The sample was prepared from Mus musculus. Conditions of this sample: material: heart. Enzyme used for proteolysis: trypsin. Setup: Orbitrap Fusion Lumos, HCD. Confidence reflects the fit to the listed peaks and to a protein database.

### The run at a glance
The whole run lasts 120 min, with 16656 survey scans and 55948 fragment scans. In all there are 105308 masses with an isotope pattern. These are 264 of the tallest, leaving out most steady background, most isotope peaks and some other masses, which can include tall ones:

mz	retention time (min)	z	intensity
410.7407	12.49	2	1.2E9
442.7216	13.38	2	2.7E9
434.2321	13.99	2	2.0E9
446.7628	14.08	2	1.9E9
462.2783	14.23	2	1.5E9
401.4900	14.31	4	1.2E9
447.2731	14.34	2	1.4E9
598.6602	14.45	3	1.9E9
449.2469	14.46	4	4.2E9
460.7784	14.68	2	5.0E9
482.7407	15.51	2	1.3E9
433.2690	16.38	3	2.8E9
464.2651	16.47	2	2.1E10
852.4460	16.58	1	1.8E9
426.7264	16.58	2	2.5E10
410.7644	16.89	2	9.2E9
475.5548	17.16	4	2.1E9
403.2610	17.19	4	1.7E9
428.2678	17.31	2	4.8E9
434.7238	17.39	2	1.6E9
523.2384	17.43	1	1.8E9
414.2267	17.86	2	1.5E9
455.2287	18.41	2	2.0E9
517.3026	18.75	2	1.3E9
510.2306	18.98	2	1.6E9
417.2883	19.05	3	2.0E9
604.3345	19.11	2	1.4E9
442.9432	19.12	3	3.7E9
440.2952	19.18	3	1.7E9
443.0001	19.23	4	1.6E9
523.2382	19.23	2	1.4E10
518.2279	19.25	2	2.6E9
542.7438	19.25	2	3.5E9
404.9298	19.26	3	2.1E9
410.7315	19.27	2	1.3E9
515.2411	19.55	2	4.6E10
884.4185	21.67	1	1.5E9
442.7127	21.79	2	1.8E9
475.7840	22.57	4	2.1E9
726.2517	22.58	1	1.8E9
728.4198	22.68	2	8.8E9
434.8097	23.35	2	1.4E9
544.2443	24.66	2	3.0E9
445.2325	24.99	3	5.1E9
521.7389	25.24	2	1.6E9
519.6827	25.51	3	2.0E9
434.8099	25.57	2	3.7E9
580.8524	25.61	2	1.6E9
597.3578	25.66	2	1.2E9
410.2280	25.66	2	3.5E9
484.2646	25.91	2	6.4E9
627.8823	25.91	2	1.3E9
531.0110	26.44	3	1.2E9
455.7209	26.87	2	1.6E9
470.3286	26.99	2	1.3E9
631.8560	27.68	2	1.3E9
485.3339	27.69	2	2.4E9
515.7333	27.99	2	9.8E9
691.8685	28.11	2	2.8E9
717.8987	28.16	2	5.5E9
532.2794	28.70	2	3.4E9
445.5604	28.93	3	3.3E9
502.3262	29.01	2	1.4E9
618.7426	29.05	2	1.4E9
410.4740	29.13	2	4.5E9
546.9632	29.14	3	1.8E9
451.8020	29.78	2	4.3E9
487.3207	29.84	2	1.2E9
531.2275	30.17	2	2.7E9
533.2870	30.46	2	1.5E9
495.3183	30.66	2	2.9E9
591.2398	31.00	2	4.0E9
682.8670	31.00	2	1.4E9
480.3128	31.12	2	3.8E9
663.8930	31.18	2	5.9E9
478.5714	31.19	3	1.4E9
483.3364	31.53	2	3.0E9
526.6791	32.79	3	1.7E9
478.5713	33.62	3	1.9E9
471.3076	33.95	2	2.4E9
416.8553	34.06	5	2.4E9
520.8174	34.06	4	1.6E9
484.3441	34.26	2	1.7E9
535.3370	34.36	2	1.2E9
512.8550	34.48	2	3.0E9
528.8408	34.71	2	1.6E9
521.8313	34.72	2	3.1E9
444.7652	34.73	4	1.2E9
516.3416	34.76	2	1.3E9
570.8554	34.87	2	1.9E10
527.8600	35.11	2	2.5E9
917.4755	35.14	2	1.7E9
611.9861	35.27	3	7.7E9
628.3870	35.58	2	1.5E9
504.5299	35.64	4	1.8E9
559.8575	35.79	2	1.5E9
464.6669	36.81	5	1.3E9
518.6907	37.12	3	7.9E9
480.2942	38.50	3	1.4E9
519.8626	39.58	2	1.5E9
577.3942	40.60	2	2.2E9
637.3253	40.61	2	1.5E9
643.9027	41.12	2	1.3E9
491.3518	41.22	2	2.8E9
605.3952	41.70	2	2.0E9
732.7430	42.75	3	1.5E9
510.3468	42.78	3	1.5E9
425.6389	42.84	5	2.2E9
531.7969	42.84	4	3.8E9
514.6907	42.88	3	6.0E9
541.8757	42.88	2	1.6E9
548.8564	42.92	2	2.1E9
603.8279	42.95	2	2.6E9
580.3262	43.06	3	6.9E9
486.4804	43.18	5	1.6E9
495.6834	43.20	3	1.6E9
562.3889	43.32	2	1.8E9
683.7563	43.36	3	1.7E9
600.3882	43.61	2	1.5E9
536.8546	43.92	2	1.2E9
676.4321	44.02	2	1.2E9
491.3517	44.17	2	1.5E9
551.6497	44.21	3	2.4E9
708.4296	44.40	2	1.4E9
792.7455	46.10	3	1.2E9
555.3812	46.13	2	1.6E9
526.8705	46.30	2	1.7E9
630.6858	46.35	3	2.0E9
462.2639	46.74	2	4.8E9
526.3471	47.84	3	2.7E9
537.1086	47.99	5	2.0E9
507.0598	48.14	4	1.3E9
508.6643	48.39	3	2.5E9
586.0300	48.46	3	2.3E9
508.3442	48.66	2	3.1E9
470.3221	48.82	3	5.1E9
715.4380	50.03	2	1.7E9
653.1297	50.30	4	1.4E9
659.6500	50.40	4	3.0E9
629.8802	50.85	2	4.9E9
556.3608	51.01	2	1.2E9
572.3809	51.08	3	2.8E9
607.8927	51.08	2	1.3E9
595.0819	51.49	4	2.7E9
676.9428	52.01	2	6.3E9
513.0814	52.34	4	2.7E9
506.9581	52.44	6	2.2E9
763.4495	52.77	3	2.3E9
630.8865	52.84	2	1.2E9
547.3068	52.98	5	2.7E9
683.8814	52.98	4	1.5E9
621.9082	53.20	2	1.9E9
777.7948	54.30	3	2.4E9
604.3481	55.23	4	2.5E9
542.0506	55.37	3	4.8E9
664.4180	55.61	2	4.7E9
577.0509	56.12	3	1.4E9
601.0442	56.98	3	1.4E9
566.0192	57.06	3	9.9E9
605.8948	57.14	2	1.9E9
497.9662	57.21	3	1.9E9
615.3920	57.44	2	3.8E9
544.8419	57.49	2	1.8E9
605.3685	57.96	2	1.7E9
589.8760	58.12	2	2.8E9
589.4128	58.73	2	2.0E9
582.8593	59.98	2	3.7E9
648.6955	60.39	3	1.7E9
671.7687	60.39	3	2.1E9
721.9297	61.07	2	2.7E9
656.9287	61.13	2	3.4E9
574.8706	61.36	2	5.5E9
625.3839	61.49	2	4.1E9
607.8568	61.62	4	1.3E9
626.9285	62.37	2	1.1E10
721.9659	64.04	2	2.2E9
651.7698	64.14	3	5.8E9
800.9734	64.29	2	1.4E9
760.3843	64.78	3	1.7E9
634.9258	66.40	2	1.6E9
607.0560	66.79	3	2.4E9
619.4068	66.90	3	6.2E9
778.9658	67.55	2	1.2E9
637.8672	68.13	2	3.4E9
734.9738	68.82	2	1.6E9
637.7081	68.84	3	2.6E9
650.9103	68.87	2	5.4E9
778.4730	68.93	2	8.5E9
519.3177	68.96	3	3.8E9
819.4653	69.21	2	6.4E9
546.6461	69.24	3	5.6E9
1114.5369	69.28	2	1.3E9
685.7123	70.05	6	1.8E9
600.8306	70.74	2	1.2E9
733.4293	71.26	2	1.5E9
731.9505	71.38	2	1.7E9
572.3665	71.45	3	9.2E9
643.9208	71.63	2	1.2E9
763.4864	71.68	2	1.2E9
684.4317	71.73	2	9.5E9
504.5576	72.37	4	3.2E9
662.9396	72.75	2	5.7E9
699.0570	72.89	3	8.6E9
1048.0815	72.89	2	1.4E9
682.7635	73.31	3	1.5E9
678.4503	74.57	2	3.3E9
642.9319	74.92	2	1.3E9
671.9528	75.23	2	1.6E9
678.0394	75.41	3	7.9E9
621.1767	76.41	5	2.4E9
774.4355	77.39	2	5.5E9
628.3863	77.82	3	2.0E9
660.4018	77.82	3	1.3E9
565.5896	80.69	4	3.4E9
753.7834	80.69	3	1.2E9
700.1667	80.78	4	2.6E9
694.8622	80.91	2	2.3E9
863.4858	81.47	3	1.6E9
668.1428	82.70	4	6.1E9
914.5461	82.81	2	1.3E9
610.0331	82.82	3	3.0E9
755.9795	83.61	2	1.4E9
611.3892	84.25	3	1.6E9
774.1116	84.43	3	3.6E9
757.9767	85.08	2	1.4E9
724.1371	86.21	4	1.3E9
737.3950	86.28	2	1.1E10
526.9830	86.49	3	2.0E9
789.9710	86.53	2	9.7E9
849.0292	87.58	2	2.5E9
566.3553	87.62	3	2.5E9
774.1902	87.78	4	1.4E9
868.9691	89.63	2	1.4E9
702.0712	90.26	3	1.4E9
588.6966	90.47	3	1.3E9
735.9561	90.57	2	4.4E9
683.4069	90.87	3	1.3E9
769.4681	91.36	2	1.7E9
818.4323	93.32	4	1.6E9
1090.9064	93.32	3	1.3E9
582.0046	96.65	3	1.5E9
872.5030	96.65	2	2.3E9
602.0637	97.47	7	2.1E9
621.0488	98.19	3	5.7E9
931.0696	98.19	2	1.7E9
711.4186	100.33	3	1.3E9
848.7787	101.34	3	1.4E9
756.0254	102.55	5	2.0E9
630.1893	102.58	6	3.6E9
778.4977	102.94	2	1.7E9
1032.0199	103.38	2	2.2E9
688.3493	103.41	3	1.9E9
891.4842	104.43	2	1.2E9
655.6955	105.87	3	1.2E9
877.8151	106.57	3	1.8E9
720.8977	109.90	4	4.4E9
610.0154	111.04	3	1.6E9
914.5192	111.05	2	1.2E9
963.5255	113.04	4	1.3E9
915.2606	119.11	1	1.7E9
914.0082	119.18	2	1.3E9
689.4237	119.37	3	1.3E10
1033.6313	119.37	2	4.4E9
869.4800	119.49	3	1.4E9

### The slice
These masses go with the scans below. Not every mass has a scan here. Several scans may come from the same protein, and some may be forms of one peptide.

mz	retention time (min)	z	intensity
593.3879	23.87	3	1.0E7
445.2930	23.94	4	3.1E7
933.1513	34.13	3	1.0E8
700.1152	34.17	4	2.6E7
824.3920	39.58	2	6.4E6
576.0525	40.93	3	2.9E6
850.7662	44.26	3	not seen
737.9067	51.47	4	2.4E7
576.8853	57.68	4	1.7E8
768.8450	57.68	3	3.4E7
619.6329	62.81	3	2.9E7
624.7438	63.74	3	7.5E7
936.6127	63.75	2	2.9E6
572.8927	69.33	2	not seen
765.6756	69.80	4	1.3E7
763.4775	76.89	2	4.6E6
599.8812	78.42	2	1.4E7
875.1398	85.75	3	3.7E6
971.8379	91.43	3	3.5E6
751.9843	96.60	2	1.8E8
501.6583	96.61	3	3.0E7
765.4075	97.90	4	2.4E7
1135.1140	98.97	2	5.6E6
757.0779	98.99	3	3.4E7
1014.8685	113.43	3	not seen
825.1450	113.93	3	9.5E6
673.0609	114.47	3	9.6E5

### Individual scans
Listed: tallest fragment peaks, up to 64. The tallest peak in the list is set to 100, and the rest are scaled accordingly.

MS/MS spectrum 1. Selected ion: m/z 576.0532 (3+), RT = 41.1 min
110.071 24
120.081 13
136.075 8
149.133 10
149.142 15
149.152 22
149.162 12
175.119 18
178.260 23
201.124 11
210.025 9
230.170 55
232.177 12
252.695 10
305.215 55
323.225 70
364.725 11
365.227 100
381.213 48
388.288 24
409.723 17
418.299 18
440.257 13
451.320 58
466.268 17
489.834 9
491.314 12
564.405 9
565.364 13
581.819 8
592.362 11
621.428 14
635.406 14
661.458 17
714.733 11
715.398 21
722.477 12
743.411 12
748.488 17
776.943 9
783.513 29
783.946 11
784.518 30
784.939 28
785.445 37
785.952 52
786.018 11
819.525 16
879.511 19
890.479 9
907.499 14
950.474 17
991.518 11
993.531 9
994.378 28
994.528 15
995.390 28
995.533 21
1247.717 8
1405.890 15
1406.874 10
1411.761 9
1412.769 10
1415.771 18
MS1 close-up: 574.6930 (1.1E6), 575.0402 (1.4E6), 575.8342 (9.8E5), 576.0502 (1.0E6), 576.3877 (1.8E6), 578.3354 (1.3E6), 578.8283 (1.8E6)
Fragment assignments:
451.32 → y1
305.22 → cleaved tag
418.30 → b1
748.49 → y4
661.46 → y3
564.41 → y2
489.83 → b3++
Sequence: (tmtpro)-LK(tmtpro)QSPLK(tmtpro)
Probability correct: 0.85
Source protein: Phospholysine phosphohistidine inorganic pyrophosphate phosphatase (Lhpp, Q9D7I5)

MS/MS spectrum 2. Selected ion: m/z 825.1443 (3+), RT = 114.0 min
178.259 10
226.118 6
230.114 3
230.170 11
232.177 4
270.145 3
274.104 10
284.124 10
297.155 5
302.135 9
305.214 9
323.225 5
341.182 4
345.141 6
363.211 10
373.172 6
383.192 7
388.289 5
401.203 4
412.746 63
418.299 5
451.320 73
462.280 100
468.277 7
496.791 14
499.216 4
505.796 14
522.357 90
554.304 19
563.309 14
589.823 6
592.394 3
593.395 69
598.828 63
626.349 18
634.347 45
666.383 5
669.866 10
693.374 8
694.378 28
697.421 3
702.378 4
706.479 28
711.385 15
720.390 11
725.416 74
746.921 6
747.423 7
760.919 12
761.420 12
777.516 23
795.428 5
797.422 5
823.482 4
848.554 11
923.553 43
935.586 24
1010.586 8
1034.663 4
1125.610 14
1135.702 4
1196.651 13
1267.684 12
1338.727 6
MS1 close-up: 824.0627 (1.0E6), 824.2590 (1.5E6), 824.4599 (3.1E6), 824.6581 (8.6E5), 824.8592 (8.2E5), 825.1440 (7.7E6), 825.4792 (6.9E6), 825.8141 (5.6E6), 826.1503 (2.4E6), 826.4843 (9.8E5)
Fragment assignments:
522.36 → y2
725.42 → b4
451.32 → y1
593.40 → y3
923.55 → b6
706.48 → y4
935.59 → y7
777.52 → y5
626.35 → b3
1125.61 → b8
1196.65 → b9
1267.68 → b10
848.55 → y6
284.12 → int(VSD-H2O)
274.10 → int(SDA)
302.14 → int(VSD)
305.21 → cleaved tag
1010.59 → b7
468.28 → b1
345.14 → int(SDAA)
373.17 → int(VSDA)
1338.73 → b11
1034.66 → y8
401.20 → int(VVSD)
1135.70 → y9
697.42 → a4
230.11 → int(SAA)
Sequence: (tmtpro)-YSAVVVSDAAATVSAALAAK(tmtpro)
Probability correct: 0.99
Source protein: ENH isoform 1e (Pdlim5, D9J302)

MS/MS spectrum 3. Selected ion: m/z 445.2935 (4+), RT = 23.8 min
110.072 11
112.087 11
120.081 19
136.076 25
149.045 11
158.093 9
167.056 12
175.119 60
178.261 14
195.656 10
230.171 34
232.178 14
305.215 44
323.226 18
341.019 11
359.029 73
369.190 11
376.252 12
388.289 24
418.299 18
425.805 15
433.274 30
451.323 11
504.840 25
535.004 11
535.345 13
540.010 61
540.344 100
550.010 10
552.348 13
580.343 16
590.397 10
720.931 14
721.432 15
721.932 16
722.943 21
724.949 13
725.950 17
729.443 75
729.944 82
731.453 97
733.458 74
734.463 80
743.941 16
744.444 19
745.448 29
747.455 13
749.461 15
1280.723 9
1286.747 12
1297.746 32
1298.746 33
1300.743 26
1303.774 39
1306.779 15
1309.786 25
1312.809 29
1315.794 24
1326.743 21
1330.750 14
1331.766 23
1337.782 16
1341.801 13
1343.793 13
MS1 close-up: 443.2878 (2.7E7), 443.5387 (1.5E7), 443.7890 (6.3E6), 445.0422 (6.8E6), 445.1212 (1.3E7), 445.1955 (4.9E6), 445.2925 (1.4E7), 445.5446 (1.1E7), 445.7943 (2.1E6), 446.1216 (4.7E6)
Fragment assignments:
175.12 → y1
305.22 → cleaved tag
504.84 → b4++
136.08 → Imm-Y
418.30 → b1
425.81 → b2++
112.09 → Imm-R-NH3
590.40 → y2-NH3
158.09 → y1-NH3
Sequence: (tmtpro)-IK(tmtpro)TGYK(tmtpro)R
Probability correct: 0.90
Source protein: Non-selective voltage-gated ion channel VDAC1 (Vdac1, Q60932)

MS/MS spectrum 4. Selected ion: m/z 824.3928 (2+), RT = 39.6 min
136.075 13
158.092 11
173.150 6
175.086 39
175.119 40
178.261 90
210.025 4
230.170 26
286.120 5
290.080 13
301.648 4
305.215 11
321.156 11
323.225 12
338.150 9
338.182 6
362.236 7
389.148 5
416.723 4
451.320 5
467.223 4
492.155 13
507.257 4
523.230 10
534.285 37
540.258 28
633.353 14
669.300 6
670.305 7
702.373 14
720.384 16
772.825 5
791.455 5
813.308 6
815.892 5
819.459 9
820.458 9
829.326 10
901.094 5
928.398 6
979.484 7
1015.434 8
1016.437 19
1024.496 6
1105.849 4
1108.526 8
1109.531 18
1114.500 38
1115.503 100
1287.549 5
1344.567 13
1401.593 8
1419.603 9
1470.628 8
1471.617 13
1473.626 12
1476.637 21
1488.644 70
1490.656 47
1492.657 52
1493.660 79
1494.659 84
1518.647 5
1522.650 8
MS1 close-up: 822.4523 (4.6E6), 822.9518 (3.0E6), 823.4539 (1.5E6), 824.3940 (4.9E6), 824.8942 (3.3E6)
Fragment assignments:
175.12 → y1
1114.50 → y8
534.29 → b3
540.26 → y3
720.38 → b5
633.35 → b4
702.37 → b5-H2O
136.08 → Imm-Y
492.16 → int(C(cam)EW(ox))
321.16 → y2-NH3
305.22 → cleaved tag
158.09 → y1-NH3
829.33 → y5
523.23 → y3-NH3
820.46 → b6 iso1
819.46 → b6
1108.53 → b8
1015.43 → y7
362.24 → b1
979.48 → b7
669.30 → y4
928.40 → y6
338.18 → y2
791.46 → a6
389.15 → int(VC(cam)E)
Sequence: (tmtpro)-GGDVSVC(cam)EW(ox)YR
Probability correct: 0.90
Source protein: Cytochrome c oxidase subunit 6B1 (Cox6b1, P56391)

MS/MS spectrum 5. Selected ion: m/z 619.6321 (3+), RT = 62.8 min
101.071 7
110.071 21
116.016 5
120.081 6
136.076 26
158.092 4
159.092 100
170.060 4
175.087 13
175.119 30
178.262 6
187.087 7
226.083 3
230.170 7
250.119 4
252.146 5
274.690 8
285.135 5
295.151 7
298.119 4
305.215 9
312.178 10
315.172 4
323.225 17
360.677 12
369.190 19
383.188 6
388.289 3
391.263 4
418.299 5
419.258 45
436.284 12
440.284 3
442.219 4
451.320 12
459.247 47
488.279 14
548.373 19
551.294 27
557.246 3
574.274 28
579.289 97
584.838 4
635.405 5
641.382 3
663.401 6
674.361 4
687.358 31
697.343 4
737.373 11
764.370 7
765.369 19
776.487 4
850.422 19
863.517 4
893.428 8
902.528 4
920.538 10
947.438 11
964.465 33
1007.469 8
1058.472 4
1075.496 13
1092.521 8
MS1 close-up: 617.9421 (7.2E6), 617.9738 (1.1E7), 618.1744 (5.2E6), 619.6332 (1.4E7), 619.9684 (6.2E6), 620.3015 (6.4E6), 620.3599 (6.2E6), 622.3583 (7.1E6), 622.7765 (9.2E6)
Fragment assignments:
159.09 → Imm-W
579.29 → b2
459.25 → y3
419.26 → b1
964.47 → y7
687.36 → y5
175.12 → y1
574.27 → y4
551.29 → a2
136.08 → Imm-Y
110.07 → Imm-H
850.42 → y6
765.37 → b3
1075.50 → y8-NH3
737.37 → a3
947.44 → y7-NH3
312.18 → y2
305.22 → cleaved tag
1007.47 → b5
893.43 → b4
1092.52 → y8
101.07 → Imm-Q
295.15 → y2-NH3
120.08 → Imm-F
285.14 → int(FH)
442.22 → y3-NH3
158.09 → y1-NH3
391.26 → a1
557.25 → y4-NH3
Sequence: (tmtpro)-NC(cam)WQNYLDFHR
Probability correct: 0.99
Source protein: Cytochrome c oxidase subunit 6B1 (Cox6b1, P56391)

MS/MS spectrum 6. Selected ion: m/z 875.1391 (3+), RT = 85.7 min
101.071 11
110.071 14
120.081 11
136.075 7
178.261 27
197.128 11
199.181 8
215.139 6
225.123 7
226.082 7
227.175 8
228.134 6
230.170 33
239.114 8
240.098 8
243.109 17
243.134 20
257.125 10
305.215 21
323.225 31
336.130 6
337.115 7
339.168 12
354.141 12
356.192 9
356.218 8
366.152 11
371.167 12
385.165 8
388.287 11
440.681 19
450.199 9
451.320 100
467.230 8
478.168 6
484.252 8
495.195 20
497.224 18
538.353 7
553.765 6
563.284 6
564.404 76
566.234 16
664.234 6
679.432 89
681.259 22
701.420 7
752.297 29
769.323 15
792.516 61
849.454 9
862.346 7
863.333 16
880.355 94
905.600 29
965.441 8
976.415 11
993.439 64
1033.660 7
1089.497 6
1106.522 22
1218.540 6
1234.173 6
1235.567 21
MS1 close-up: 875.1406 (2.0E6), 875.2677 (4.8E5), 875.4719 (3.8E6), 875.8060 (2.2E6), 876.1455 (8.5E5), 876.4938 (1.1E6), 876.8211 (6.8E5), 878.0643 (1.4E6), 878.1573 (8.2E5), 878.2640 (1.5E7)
Fragment assignments:
451.32 → y1
880.36 → b9
679.43 → y3
564.40 → y2
993.44 → b10
792.52 → y4
905.60 → y5
752.30 → b8
681.26 → b7
1106.52 → b11
1235.57 → b12
305.22 → cleaved tag
243.13 → int(LE)
495.20 → b5
440.68 → b9++
497.22 → b10++
243.11 → int(NQ)
863.33 → b9-NH3
566.23 → b6
110.07 → Imm-H
371.17 → int(NQQ)
366.15 → b4
101.07 → Imm-Q
976.42 → b10-NH3
257.13 → int(QQ)
356.19 → int(LNQ)
965.44 → a10
356.22 → int(ILE)
484.25 → int(LNQQ)
227.18 → int(IL)
199.18 → int(IL-CO)
225.12 → int(LE-H2O)
1033.66 → y6
862.35 → b9-H2O
228.13 → int(LN)
553.77 → b11++
664.23 → b7-NH3
1218.54 → b12-NH3
1089.50 → b11-NH3
215.14 → int(LE-CO)
478.17 → b5-NH3
Sequence: NGGHEADAQILELNQQLLDLK(tmtpro)
Probability correct: 0.99
Source protein: Microtubule-associated protein RP/EB family member 3 (Mapre3, Q6PER3)

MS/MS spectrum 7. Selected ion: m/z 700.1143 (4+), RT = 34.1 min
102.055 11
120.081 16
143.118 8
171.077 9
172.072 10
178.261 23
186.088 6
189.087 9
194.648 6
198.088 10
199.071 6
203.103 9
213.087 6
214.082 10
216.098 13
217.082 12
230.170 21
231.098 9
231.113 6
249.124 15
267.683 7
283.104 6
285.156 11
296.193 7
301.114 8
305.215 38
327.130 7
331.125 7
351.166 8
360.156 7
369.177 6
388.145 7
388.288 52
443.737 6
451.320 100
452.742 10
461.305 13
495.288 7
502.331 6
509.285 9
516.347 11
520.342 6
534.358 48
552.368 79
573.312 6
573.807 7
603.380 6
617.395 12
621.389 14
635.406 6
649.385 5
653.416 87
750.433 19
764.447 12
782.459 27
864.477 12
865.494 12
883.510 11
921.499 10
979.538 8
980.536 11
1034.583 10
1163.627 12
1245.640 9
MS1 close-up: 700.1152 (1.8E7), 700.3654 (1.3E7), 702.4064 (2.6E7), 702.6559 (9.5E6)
Fragment assignments:
451.32 → y1
653.42 → y3
552.37 → y2
534.36 → b2
305.22 → cleaved tag
782.46 → y4
750.43 → b4
120.08 → Imm-F
249.12 → int(FT)
621.39 → b3
216.10 → int(NT)
764.45 → y4-H2O
1163.63 → b8
865.49 → y5-H2O
864.48 → b5
217.08 → int(SE)
102.06 → Imm-E
883.51 → y5
516.35 → b2-H2O
285.16 → int(NGL)
452.74 → b6-NH3++
921.50 → b6
172.07 → int(NG)
198.09 → int(NT-H2O)
1034.58 → b7
189.09 → int(TS)
203.10 → int(TT)
231.10 → int(TE)
171.08 → int(TS-H2O)
509.29 → b7-NH3++
979.54 → y6-H2O
301.11 → int(ENG)
388.15 → int(SENG)
267.68 → b2++
573.81 → b8-NH3++
331.13 → int(SEN)
231.11 → int(FT-H2O)
603.38 → b3-H2O
186.09 → int(AN)
520.34 → int(K(tmtpro)S)
213.09 → int(TE-H2O)
199.07 → int(SE-H2O)
502.33 → int(K(tmtpro)S-H2O)
635.41 → y3-H2O
283.10 → int(ENG-H2O)
573.31 → b8-H2O++
649.39 → int(K(tmtpro)SE)
Sequence: TK(tmtpro)SENGLEFTSSGSANTETTK(tmtpro)
Probability correct: 0.99
Source protein: Non-selective voltage-gated ion channel VDAC1 (Vdac1, Q60932)

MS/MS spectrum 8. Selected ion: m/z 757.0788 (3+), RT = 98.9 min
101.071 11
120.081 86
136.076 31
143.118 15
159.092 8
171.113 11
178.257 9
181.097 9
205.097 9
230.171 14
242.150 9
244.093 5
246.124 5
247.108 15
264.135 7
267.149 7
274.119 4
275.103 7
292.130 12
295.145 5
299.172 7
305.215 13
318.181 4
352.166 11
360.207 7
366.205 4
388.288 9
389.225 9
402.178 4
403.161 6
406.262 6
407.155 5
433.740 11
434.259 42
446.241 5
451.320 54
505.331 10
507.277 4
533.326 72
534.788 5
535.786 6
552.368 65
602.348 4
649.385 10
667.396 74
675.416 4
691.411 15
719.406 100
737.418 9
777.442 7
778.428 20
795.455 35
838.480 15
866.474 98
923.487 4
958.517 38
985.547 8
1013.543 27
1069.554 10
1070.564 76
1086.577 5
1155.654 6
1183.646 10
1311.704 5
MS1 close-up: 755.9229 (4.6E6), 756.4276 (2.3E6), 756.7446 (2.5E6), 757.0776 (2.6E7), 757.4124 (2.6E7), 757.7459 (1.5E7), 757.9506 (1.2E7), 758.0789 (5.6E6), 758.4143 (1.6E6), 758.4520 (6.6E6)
Fragment assignments:
719.41 → b3
866.47 → b4
120.08 → Imm-F
1070.56 → b6
667.40 → y3
533.33 → b2
552.37 → y2
451.32 → y1
434.26 → b1
958.52 → y5
795.46 → y4
136.08 → Imm-Y
1013.54 → b5
778.43 → y4-NH3
143.12 → int(GL-CO)
691.41 → a3
838.48 → a4
305.22 → cleaved tag
292.13 → int(QY)
352.17 → int(FFG)
101.07 → Imm-Q
171.11 → int(GL)
649.39 → y3-H2O
1183.65 → b7
1069.55 → y6-NH3
505.33 → a2
242.15 → int(LQ)
389.23 → y4-H2O++
205.10 → int(FG)
985.55 → a5
159.09 → Imm-W
777.44 → y4-H2O
299.17 → int(GLQ)
267.15 → int(FF-CO)
264.14 → int(QY-CO)
1155.65 → a7
406.26 → a1
534.79 → y6-H2O++
1086.58 → y6
295.15 → int(FF)
1311.70 → b8
446.24 → int(FGLQ)
244.09 → int(QD)
407.16 → int(YQD)
318.18 → int(FGL)
Sequence: (tmtpro)-EVWFFGLQYQDTK(tmtpro)
Probability correct: 0.99
Source protein: Moesin (Msn, P26041)

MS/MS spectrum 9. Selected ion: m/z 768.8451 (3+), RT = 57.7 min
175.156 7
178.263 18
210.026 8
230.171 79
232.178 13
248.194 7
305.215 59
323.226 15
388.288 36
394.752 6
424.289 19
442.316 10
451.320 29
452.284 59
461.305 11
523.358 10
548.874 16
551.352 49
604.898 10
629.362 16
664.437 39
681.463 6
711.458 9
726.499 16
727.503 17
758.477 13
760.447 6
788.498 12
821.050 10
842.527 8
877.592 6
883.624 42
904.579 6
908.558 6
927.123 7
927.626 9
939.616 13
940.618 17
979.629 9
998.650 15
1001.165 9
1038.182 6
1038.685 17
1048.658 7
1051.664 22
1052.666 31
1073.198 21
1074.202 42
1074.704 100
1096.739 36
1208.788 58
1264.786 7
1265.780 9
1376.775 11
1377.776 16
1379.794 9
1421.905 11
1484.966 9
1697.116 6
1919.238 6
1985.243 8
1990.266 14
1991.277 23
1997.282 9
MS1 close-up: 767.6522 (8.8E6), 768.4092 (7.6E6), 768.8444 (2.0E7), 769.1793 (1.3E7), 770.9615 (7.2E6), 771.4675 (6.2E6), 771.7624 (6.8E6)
Fragment assignments:
452.28 → b1
305.22 → cleaved tag
1208.79 → y5
551.35 → b2
883.62 → y2
664.44 → b3
1096.74 → b4
451.32 → y1
424.29 → a1
548.87 → b4++
998.65 → y3
758.48 → int(K(tmtpro)PID)
1421.91 → b7
604.90 → y5++
523.36 → a2
821.05 → y6++
442.32 → y2++
711.46 → b7++
927.63 → y8++ iso1
927.12 → y8++
877.59 → y7++
Sequence: (tmtpro)-FVIK(tmtpro)PIDK(tmtpro)K(tmtpro)
Probability correct: 0.99
Source protein: Moesin (Msn, P26041) (or a close relative)

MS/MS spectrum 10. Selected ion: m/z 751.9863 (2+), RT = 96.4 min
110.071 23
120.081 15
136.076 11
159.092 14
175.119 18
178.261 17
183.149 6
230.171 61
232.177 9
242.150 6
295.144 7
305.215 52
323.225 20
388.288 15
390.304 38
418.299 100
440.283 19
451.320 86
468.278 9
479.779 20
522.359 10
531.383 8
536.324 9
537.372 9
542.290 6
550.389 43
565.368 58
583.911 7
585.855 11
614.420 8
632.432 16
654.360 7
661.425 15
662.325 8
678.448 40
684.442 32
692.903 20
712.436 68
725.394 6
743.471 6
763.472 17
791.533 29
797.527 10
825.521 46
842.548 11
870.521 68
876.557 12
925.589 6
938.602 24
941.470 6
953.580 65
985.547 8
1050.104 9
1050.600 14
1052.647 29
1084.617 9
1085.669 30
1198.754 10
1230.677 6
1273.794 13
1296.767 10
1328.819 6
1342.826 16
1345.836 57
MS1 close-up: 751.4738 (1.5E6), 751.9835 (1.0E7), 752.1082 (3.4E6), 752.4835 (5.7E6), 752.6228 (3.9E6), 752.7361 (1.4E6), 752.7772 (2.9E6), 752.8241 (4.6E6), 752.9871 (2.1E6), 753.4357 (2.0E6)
Fragment assignments:
418.30 → b1
451.32 → y1
712.44 → b3
953.58 → b5
565.37 → b2
305.22 → cleaved tag
825.52 → b4
550.39 → y2
678.45 → y3
390.30 → a1
684.44 → a3
1085.67 → y6
791.53 → y4
1052.65 → b6
938.60 → y5
661.43 → y3-NH3
120.08 → Imm-F
797.53 → a4
537.37 → a2
295.14 → int(FF)
242.15 → int(LQ)
925.59 → a5
743.47 → precursor-NH3++
Sequence: (tmtpro)-LFFLQVK(tmtpro)
Probability correct: 0.99
Source protein: Moesin (Msn, P26041) (or a close relative)

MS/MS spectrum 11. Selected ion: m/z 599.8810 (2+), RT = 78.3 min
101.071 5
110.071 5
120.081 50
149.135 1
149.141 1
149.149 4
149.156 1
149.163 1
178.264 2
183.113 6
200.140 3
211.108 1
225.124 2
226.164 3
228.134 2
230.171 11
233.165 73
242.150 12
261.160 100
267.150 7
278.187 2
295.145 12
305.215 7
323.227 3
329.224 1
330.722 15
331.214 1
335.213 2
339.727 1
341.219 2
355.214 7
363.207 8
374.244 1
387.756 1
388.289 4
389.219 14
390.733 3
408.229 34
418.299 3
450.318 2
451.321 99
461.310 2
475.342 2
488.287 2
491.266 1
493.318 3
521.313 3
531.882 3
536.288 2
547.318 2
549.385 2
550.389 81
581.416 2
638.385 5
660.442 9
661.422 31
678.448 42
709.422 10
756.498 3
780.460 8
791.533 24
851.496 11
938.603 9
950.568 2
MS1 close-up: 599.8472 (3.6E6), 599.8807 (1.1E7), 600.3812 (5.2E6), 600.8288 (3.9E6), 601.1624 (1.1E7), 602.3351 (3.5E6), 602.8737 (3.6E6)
Compared with scan 10, this peptide measures about 304.21 Da lighter. Shared peaks include that scan's y1, y2, y3, y4 and y5. Shifted by that mass: scan 10's b2 to 261.16, b3 to 408.23, b4 to 521.31.
Fragment assignments:
261.16 → b2
451.32 → y1
550.39 → y2
233.17 → a2
120.08 → Imm-F
678.45 → y3
408.23 → b3
661.42 → y3-NH3
791.53 → y4
389.22 → int(FLQ)
242.15 → int(LQ)
295.15 → int(FF)
660.44 → y3-H2O
938.60 → y5
305.22 → cleaved tag
267.15 → int(FF-CO)
101.07 → Imm-Q
200.14 → int(QV-CO)
493.32 → a4
521.31 → b4
536.29 → int(FFLQ)
341.22 → int(LQV)
228.13 → int(QV)
488.29 → int(FLQV)
387.76 → y4-NH3++
Sequence: LFFLQVK(tmtpro)
Probability correct: 0.98
Source protein: Moesin (Msn, P26041) (or a close relative)

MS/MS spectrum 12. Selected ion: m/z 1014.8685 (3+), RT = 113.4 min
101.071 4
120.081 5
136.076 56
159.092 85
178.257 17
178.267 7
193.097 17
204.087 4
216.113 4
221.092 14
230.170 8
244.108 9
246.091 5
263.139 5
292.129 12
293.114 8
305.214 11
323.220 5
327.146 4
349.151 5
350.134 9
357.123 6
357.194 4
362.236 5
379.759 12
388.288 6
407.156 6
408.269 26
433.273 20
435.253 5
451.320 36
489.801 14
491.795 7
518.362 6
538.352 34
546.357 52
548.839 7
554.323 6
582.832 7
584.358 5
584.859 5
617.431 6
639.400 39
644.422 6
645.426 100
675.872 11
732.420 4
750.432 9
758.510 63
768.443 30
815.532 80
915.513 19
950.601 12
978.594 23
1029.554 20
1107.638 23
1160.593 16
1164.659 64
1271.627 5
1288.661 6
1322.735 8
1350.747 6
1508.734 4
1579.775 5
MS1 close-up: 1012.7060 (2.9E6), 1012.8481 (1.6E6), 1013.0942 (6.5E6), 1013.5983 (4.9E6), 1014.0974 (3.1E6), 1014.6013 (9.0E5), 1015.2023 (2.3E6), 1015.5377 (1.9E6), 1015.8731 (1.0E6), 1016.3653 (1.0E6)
Fragment assignments:
645.43 → b4
159.09 → Imm-W
815.53 → b6
1164.66 → b9
758.51 → b5
136.08 → Imm-Y
546.36 → b3
639.40 → y3
451.32 → y1
538.35 → y2
768.44 → y4
978.59 → b7
1107.64 → b8
1029.55 → y6
433.27 → b2
915.51 → y5
193.10 → int(GY-CO)
1160.59 → y7
221.09 → int(GY)
950.60 → a7
292.13 → int(YQ)
305.21 → cleaved tag
750.43 → y4-H2O
244.11 → int(GW)
350.13 → int(GYE)
1322.74 → a10
293.11 → int(YE)
617.43 → a4
407.16 → int(GYEG)
518.36 → a3
1288.66 → y8
1350.75 → b10
362.24 → b1
120.08 → Imm-F
349.15 → int(GYQ)
1579.78 → y11
1271.63 → y8-NH3
246.09 → int(MN)
357.19 → int(GWL)
1508.73 → y10
216.11 → int(GW-CO)
101.07 → Imm-Q
Sequence: (tmtpro)-GALVLGYEGWLAGYQMNFETSK(tmtpro)
Probability correct: 0.99
Source protein: Non-selective voltage-gated ion channel VDAC1 (Vdac1, Q60932)

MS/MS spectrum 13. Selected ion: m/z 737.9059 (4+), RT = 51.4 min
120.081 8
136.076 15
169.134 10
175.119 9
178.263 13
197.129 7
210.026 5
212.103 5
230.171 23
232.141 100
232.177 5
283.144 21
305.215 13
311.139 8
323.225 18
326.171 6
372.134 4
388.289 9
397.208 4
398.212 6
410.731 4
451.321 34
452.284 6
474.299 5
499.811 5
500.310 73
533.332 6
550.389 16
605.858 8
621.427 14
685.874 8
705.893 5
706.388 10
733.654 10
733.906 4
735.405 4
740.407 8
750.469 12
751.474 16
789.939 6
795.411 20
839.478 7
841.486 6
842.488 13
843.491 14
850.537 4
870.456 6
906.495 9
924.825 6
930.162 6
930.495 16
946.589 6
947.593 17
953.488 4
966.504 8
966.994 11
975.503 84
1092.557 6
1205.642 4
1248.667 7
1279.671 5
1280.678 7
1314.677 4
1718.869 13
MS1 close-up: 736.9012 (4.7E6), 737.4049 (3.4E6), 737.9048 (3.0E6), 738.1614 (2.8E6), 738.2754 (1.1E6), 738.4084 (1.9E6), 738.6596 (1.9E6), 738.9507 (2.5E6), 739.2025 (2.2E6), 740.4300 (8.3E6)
Fragment assignments:
232.14 → y2
975.50 → y18++
500.31 → b3++
795.41 → y7
305.22 → cleaved tag
966.99 → y18-NH3++
733.65 → precursor-NH3++++
175.12 → y1
906.50 → b19+++
966.50 → y18-H2O++
740.41 → y14++
685.87 → b6++
605.86 → b5++
120.08 → Imm-F
398.21 → y7++
452.28 → b1
789.94 → y15++
1092.56 → y10-NH3
212.10 → int(PN)
735.41 → b7++
1205.64 → y11-NH3
372.13 → int(PNC(cam))
733.91 → precursor-NH3++++ iso1
Sequence: (tmtpro)-FK(tmtpro)DPNC(cam)VGTVLASRPHTLDGR
Probability correct: 0.90
Source protein: DAZ-associated protein 1 (Dazap1, Q9JII5)

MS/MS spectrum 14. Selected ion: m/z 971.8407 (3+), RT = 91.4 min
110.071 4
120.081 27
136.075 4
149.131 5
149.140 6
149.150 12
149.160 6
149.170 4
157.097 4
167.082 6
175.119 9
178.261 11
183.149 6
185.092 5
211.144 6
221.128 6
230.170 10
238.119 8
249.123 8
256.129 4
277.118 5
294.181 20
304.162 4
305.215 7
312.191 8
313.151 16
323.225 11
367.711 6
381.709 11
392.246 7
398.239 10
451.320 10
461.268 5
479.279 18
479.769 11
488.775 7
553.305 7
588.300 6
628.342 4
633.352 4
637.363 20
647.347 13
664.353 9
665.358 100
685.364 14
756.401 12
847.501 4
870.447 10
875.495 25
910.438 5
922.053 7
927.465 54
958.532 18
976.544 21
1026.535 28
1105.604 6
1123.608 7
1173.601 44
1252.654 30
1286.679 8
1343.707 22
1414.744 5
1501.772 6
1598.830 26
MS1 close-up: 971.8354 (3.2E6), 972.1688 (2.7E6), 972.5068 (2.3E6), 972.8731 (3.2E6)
Fragment assignments: none made
Sequence: no confident match

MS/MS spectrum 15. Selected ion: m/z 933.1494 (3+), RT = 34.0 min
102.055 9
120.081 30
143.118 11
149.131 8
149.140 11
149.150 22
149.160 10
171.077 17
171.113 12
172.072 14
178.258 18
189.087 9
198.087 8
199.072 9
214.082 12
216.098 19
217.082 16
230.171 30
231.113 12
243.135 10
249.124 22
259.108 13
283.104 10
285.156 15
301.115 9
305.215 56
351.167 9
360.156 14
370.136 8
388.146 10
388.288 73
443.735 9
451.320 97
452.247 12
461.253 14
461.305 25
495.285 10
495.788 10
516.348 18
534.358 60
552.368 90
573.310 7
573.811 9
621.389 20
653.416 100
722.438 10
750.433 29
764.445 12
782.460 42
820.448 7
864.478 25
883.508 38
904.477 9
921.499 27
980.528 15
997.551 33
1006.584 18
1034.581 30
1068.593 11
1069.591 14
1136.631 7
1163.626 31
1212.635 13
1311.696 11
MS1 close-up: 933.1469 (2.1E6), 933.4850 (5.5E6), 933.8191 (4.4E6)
Same neutral mass as scan 7, at another charge and at about the same time. Shared peaks include that scan's b6, b7, b8, y1, y2, y3, y4 and y5.
Fragment assignments:
653.42 → y3
451.32 → y1
552.37 → y2
534.36 → b2
305.22 → cleaved tag
782.46 → y4
883.51 → y5
997.55 → y6
1163.63 → b8
1034.58 → b7
120.08 → Imm-F
750.43 → b4
921.50 → b6
864.48 → b5
249.12 → int(FT)
621.39 → b3
216.10 → int(NT)
516.35 → b2-H2O
1006.58 → a7
171.08 → int(TS-H2O)
217.08 → int(SE)
285.16 → int(NGL)
980.53 → y6-NH3
461.25 → b6++
1069.59 → y7 iso1
172.07 → int(NG)
1212.64 → y9
231.11 → int(FT-H2O)
764.45 → y4-H2O
452.25 → b6-H2O++
171.11 → int(GL)
1068.59 → y7
143.12 → int(GL-CO)
243.14 → int(LE)
722.44 → a4
388.15 → int(SENG)
283.10 → int(ENG-H2O)
301.12 → int(ENG)
102.06 → Imm-E
189.09 → int(TS)
199.07 → int(SE-H2O)
904.48 → b6-NH3
573.81 → b8-H2O++ iso1
198.09 → int(NT-H2O)
573.31 → b8-H2O++
Sequence: TK(tmtpro)SENGLEFTSSGSANTETTK(tmtpro)
Probability correct: 0.99
Source protein: Non-selective voltage-gated ion channel VDAC1 (Vdac1, Q60932)

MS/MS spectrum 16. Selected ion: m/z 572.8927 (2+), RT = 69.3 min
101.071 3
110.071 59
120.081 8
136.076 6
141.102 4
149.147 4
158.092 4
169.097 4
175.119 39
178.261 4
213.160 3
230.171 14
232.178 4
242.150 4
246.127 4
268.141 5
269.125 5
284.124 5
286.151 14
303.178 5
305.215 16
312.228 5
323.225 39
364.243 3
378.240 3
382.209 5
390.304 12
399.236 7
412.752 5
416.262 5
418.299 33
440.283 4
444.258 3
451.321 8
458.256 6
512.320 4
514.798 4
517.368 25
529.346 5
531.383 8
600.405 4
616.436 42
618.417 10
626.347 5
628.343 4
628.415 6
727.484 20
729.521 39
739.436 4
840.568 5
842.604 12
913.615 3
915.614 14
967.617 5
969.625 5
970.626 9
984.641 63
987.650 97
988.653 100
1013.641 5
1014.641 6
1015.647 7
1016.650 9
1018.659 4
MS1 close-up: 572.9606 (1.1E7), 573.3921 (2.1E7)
Fragment assignments:
616.44 → b3
175.12 → y1
729.52 → b4
418.30 → b1
517.37 → b2
727.48 → y6
305.22 → cleaved tag
286.15 → y2-NH3
390.30 → a1
842.60 → b5
399.24 → y3-NH3
628.42 → y5
303.18 → y2
312.23 → int(VVL)
529.35 → y4
416.26 → y3
158.09 → y1-NH3
512.32 → y4-NH3
101.07 → Imm-Q
364.24 → y6++
Sequence: (tmtpro)-IVVLLQR
Probability correct: 0.90
Source protein: Proteasome activator complex subunit 1 (Psme1, P97371)

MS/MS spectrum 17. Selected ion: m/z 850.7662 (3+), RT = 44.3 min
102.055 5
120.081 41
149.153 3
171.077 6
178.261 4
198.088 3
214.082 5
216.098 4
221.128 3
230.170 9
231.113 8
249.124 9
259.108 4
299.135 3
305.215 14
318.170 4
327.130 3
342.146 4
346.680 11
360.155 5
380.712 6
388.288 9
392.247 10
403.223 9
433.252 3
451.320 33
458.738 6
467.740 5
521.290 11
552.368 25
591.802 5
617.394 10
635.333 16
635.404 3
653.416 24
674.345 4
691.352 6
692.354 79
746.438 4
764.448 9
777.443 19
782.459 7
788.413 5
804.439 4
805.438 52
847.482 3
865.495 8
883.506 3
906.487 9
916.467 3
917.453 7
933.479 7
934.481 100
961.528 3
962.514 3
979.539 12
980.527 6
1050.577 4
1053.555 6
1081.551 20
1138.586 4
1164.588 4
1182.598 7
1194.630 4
Fragment assignments: none made
Sequence: unknown

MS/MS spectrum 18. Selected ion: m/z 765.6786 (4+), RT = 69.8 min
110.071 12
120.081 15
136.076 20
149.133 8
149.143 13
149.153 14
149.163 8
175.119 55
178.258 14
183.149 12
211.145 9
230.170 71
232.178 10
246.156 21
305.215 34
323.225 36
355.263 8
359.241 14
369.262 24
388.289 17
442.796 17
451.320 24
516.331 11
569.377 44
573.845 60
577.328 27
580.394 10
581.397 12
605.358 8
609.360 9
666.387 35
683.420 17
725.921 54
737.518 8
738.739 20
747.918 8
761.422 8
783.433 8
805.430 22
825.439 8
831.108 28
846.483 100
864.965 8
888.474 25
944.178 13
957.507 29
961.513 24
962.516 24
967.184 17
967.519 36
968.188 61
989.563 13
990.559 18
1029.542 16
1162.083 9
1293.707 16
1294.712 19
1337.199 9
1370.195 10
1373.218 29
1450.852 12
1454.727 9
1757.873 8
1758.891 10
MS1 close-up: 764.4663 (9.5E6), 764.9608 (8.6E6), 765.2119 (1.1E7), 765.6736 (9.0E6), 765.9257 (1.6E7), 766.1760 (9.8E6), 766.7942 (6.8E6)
Fragment assignments:
846.48 → y7
573.85 → b4++
175.12 → y1
725.92 → y10++
569.38 → y5
666.39 → b6++
305.22 → cleaved tag
957.51 → y14++
831.11 → b13+++
369.26 → b1++
962.52 → y8 iso1
961.51 → y8
805.43 → b8++
246.16 → y2
738.74 → b11+++
136.08 → Imm-Y
683.42 → y6
442.80 → b2++
120.08 → Imm-F
359.24 → y3
183.15 → int(PL-CO)
516.33 → b3++
609.36 → b5++
1162.08 → y17++
211.15 → int(PL)
737.52 → b1
825.44 → int(K(tmtpro)DYN)
761.42 → precursor-NH3++++
783.43 → y11++
747.92 → b7++
605.36 → int(DGK(tmtpro))
864.97 → y12++
Sequence: (tmtpro)-K(tmtpro)FFDANYDGK(tmtpro)DYNPLLAR
Probability correct: 0.99
Source protein: Microtubule-associated protein RP/EB family member 3 (Mapre3, Q6PER3)

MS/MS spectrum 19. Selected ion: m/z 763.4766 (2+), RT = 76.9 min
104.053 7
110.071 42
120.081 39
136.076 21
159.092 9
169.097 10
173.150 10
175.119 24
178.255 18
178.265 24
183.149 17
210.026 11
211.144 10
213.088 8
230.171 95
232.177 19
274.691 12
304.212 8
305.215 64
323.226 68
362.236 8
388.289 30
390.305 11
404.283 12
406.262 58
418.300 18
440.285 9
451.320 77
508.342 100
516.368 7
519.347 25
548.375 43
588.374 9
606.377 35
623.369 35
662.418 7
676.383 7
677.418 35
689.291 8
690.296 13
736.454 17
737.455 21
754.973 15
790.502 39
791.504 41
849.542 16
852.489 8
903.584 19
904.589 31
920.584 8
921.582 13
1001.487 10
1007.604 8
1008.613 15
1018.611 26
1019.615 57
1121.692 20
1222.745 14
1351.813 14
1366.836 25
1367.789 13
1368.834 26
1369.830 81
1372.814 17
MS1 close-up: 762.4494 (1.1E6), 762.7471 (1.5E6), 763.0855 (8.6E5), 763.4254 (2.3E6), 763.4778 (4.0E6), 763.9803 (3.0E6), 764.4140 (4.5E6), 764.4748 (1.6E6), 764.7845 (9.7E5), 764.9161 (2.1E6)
Fragment assignments:
508.34 → y2
451.32 → y1
305.22 → cleaved tag
406.26 → b1
790.50 → b5
606.38 → b3
677.42 → b4
623.37 → y3
1018.61 → b7
519.35 → b2
903.58 → b6
736.45 → y4
849.54 → y5
588.37 → b3-H2O
1007.60 → y7
Sequence: (tmtpro)-TLSALLDGK(tmtpro)
Probability correct: 0.50
Close rivals: (tmtpro)-TLSALIDGK(tmtpro), 0.50
Source protein: Non-selective voltage-gated ion channel VDAC1 (Vdac1, Q60932) (or a close relative)

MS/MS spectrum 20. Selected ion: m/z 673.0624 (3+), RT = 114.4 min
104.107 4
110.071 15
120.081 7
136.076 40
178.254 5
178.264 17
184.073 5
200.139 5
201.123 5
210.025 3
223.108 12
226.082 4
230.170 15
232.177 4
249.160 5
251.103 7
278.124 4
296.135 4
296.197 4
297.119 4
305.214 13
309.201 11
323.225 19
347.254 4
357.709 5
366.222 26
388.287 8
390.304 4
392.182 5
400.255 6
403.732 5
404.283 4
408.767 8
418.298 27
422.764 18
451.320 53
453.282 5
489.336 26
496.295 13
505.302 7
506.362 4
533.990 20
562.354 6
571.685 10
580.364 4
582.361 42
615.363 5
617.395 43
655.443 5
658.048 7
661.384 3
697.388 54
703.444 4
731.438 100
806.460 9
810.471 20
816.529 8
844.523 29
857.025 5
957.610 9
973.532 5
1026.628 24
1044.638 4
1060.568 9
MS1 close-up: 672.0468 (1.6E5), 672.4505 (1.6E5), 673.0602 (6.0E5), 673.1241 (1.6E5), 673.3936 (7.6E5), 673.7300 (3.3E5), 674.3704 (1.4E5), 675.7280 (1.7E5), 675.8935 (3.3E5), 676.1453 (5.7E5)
Fragment assignments:
731.44 → b4
697.39 → y3
451.32 → y1
617.40 → b3
582.36 → y2
136.08 → Imm-Y
844.52 → b5
418.30 → b1
489.34 → b2
1026.63 → b7-H2O
810.47 → y4
305.21 → cleaved tag
223.11 → int(SY-CO)
1060.57 → y6
957.61 → b6
816.53 → a5
251.10 → int(SY)
201.12 → int(LS)
392.18 → int(YLD)
973.53 → y5
703.44 → a4
1044.64 → b7
390.30 → a1
Sequence: (tmtpro)-LAQNILSYLDMK(tmtpro)
Probability correct: 0.99
Source protein: BAG family molecular chaperone regulator 5 (Bag5, Q8CI32)

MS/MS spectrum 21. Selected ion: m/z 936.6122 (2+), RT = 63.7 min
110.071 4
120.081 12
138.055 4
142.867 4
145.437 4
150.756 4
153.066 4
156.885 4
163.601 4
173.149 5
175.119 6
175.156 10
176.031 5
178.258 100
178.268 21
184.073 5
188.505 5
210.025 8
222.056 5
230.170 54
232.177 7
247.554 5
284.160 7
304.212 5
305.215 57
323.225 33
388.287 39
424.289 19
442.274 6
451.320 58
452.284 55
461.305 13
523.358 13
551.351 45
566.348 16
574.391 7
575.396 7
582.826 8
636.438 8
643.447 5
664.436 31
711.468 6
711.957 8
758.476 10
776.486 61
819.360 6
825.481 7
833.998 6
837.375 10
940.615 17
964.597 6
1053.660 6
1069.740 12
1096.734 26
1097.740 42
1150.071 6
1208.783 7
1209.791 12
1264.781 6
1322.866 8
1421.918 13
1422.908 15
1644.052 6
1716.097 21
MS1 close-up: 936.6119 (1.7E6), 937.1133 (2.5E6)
Compared with scan 9, this peptide measures about 432.30 Da lighter. Shared peaks include scan 9's b1, b2, b3, b4, b7 and y1. Shifted by that mass: that scan's y3 to 566.35 (y2 here), y5 to 776.49 (y4 here).
Fragment assignments:
776.49 → y4
451.32 → y1
305.22 → cleaved tag
452.28 → b1
551.35 → b2
664.44 → b3
1096.73 → b4
424.29 → a1
566.35 → y2
1421.92 → b7
523.36 → a2
120.08 → Imm-F
758.48 → y4-H2O
636.44 → a3
1208.78 → y5
643.45 → int(IK(tmtpro)P)
Sequence: (tmtpro)-FVIK(tmtpro)PIDK(tmtpro)
Probability correct: 0.99
Source protein: Moesin (Msn, P26041) (or a close relative)

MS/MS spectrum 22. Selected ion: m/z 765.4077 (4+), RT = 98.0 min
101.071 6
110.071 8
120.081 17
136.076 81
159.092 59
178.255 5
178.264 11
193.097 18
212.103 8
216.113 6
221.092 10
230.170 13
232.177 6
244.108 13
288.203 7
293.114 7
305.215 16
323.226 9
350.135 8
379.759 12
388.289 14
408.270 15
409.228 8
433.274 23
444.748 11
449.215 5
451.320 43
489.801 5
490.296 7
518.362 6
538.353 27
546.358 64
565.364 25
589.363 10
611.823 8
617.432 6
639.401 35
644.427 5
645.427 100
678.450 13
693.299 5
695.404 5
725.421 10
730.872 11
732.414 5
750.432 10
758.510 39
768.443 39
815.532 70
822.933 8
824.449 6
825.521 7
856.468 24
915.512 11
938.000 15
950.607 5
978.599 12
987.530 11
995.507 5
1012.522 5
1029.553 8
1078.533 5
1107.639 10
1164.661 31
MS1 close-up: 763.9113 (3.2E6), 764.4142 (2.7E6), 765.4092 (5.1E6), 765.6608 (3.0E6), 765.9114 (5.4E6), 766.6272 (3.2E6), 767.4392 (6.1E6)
Relative to scan 12, the neutral mass is about 16.02 Da heavier. Shared peaks include scan 12's b8, b9, y1, y2, y3, y4, y5 and y6.
Fragment assignments:
645.43 → b4
136.08 → Imm-Y
815.53 → b6
546.36 → b3
159.09 → Imm-W
451.32 → y1
768.44 → y4
758.51 → b5
639.40 → y3
1164.66 → b9
538.35 → y2
433.27 → b2
193.10 → int(GY-CO)
120.08 → Imm-F
305.22 → cleaved tag
244.11 → int(GW)
978.60 → b7
915.51 → y5
221.09 → int(GY)
1107.64 → b8
750.43 → y4-H2O
1029.55 → y6
350.14 → int(GYE)
293.11 → int(YE)
101.07 → Imm-Q
617.43 → a4
518.36 → a3
216.11 → int(GW-CO)
1012.52 → y6-NH3
950.61 → a7
Sequence: (tmtpro)-GALVLGYEGWLAGYQM(ox)NFETSK(tmtpro)
Probability correct: 0.90
Source protein: Non-selective voltage-gated ion channel VDAC1 (Vdac1, Q60932)

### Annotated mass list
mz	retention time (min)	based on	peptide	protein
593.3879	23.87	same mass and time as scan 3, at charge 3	(tmtpro)-IK(tmtpro)TGYK(tmtpro)R	Vdac1
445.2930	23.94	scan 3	(tmtpro)-IK(tmtpro)TGYK(tmtpro)R	Vdac1
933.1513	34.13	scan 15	TK(tmtpro)SENGLEFTSSGSANTETTK(tmtpro)	Vdac1
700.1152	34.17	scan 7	TK(tmtpro)SENGLEFTSSGSANTETTK(tmtpro)	Vdac1
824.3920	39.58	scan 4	(tmtpro)-GGDVSVC(cam)EW(ox)YR	Cox6b1
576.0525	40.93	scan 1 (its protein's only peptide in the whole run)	(tmtpro)-LK(tmtpro)QSPLK(tmtpro)	Lhpp (rests on one peptide)
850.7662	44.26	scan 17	no label	-
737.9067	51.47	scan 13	(tmtpro)-FK(tmtpro)DPNC(cam)VGTVLASRPHTLDGR	Dazap1
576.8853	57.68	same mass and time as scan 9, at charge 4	(tmtpro)-FVIK(tmtpro)PIDK(tmtpro)K(tmtpro)	Msn (or a close relative)
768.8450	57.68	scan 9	(tmtpro)-FVIK(tmtpro)PIDK(tmtpro)K(tmtpro)	Msn (or a close relative)
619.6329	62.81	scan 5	(tmtpro)-NC(cam)WQNYLDFHR	Cox6b1
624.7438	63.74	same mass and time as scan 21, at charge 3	(tmtpro)-FVIK(tmtpro)PIDK(tmtpro)	Msn (or a close relative)
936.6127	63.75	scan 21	(tmtpro)-FVIK(tmtpro)PIDK(tmtpro)	Msn (or a close relative)
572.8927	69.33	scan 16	(tmtpro)-IVVLLQR	Psme1
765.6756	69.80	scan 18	(tmtpro)-K(tmtpro)FFDANYDGK(tmtpro)DYNPLLAR	Mapre3
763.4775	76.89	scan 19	(tmtpro)-TLSALLDGK(tmtpro) (I or L uncertain)	Vdac1 (or a close relative)
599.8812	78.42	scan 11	LFFLQVK(tmtpro)	Msn (or a close relative)
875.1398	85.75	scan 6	NGGHEADAQILELNQQLLDLK(tmtpro)	Mapre3
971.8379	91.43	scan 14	no label	-
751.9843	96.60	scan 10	(tmtpro)-LFFLQVK(tmtpro)	Msn (or a close relative)
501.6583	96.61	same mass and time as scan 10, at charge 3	(tmtpro)-LFFLQVK(tmtpro)	Msn (or a close relative)
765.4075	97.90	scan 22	(tmtpro)-GALVLGYEGWLAGYQM(ox)NFETSK(tmtpro)	Vdac1
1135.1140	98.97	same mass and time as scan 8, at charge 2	(tmtpro)-EVWFFGLQYQDTK(tmtpro)	Msn
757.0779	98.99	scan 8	(tmtpro)-EVWFFGLQYQDTK(tmtpro)	Msn
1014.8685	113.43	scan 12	(tmtpro)-GALVLGYEGWLAGYQMNFETSK(tmtpro)	Vdac1
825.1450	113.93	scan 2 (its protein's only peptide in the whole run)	(tmtpro)-YSAVVVSDAAATVSAALAAK(tmtpro)	Pdlim5 (rests on one peptide)
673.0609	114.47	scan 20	(tmtpro)-LAQNILSYLDMK(tmtpro)	Bag5

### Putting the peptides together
- Scans 3, 7, 12, 15, 19 and 22: 4 peptides of Non-selective voltage-gated ion channel VDAC1 (Vdac1, Q60932). These scans cover residues 46-66, 127-133, 153-174 and 271-279 of its 296 residues. 1 of the peptides could also come from a close relative.
- Scans 4 and 5: 2 peptides of Cytochrome c oxidase subunit 6B1 (Cox6b1, P56391). These scans cover residues 29-39 and 48-58 of its 86 residues.
- Scans 6 and 18: 2 peptides of Microtubule-associated protein RP/EB family member 3 (Mapre3, Q6PER3). These scans cover residues 113-130 and 193-213 of its 281 residues.
- Scans 8, 9, 10, 11 and 21: 4 peptides of Moesin (Msn, P26041). These scans cover residues 41-53, 101-107 and 255-263 of its 577 residues. 3 of the peptides could also come from a close relative.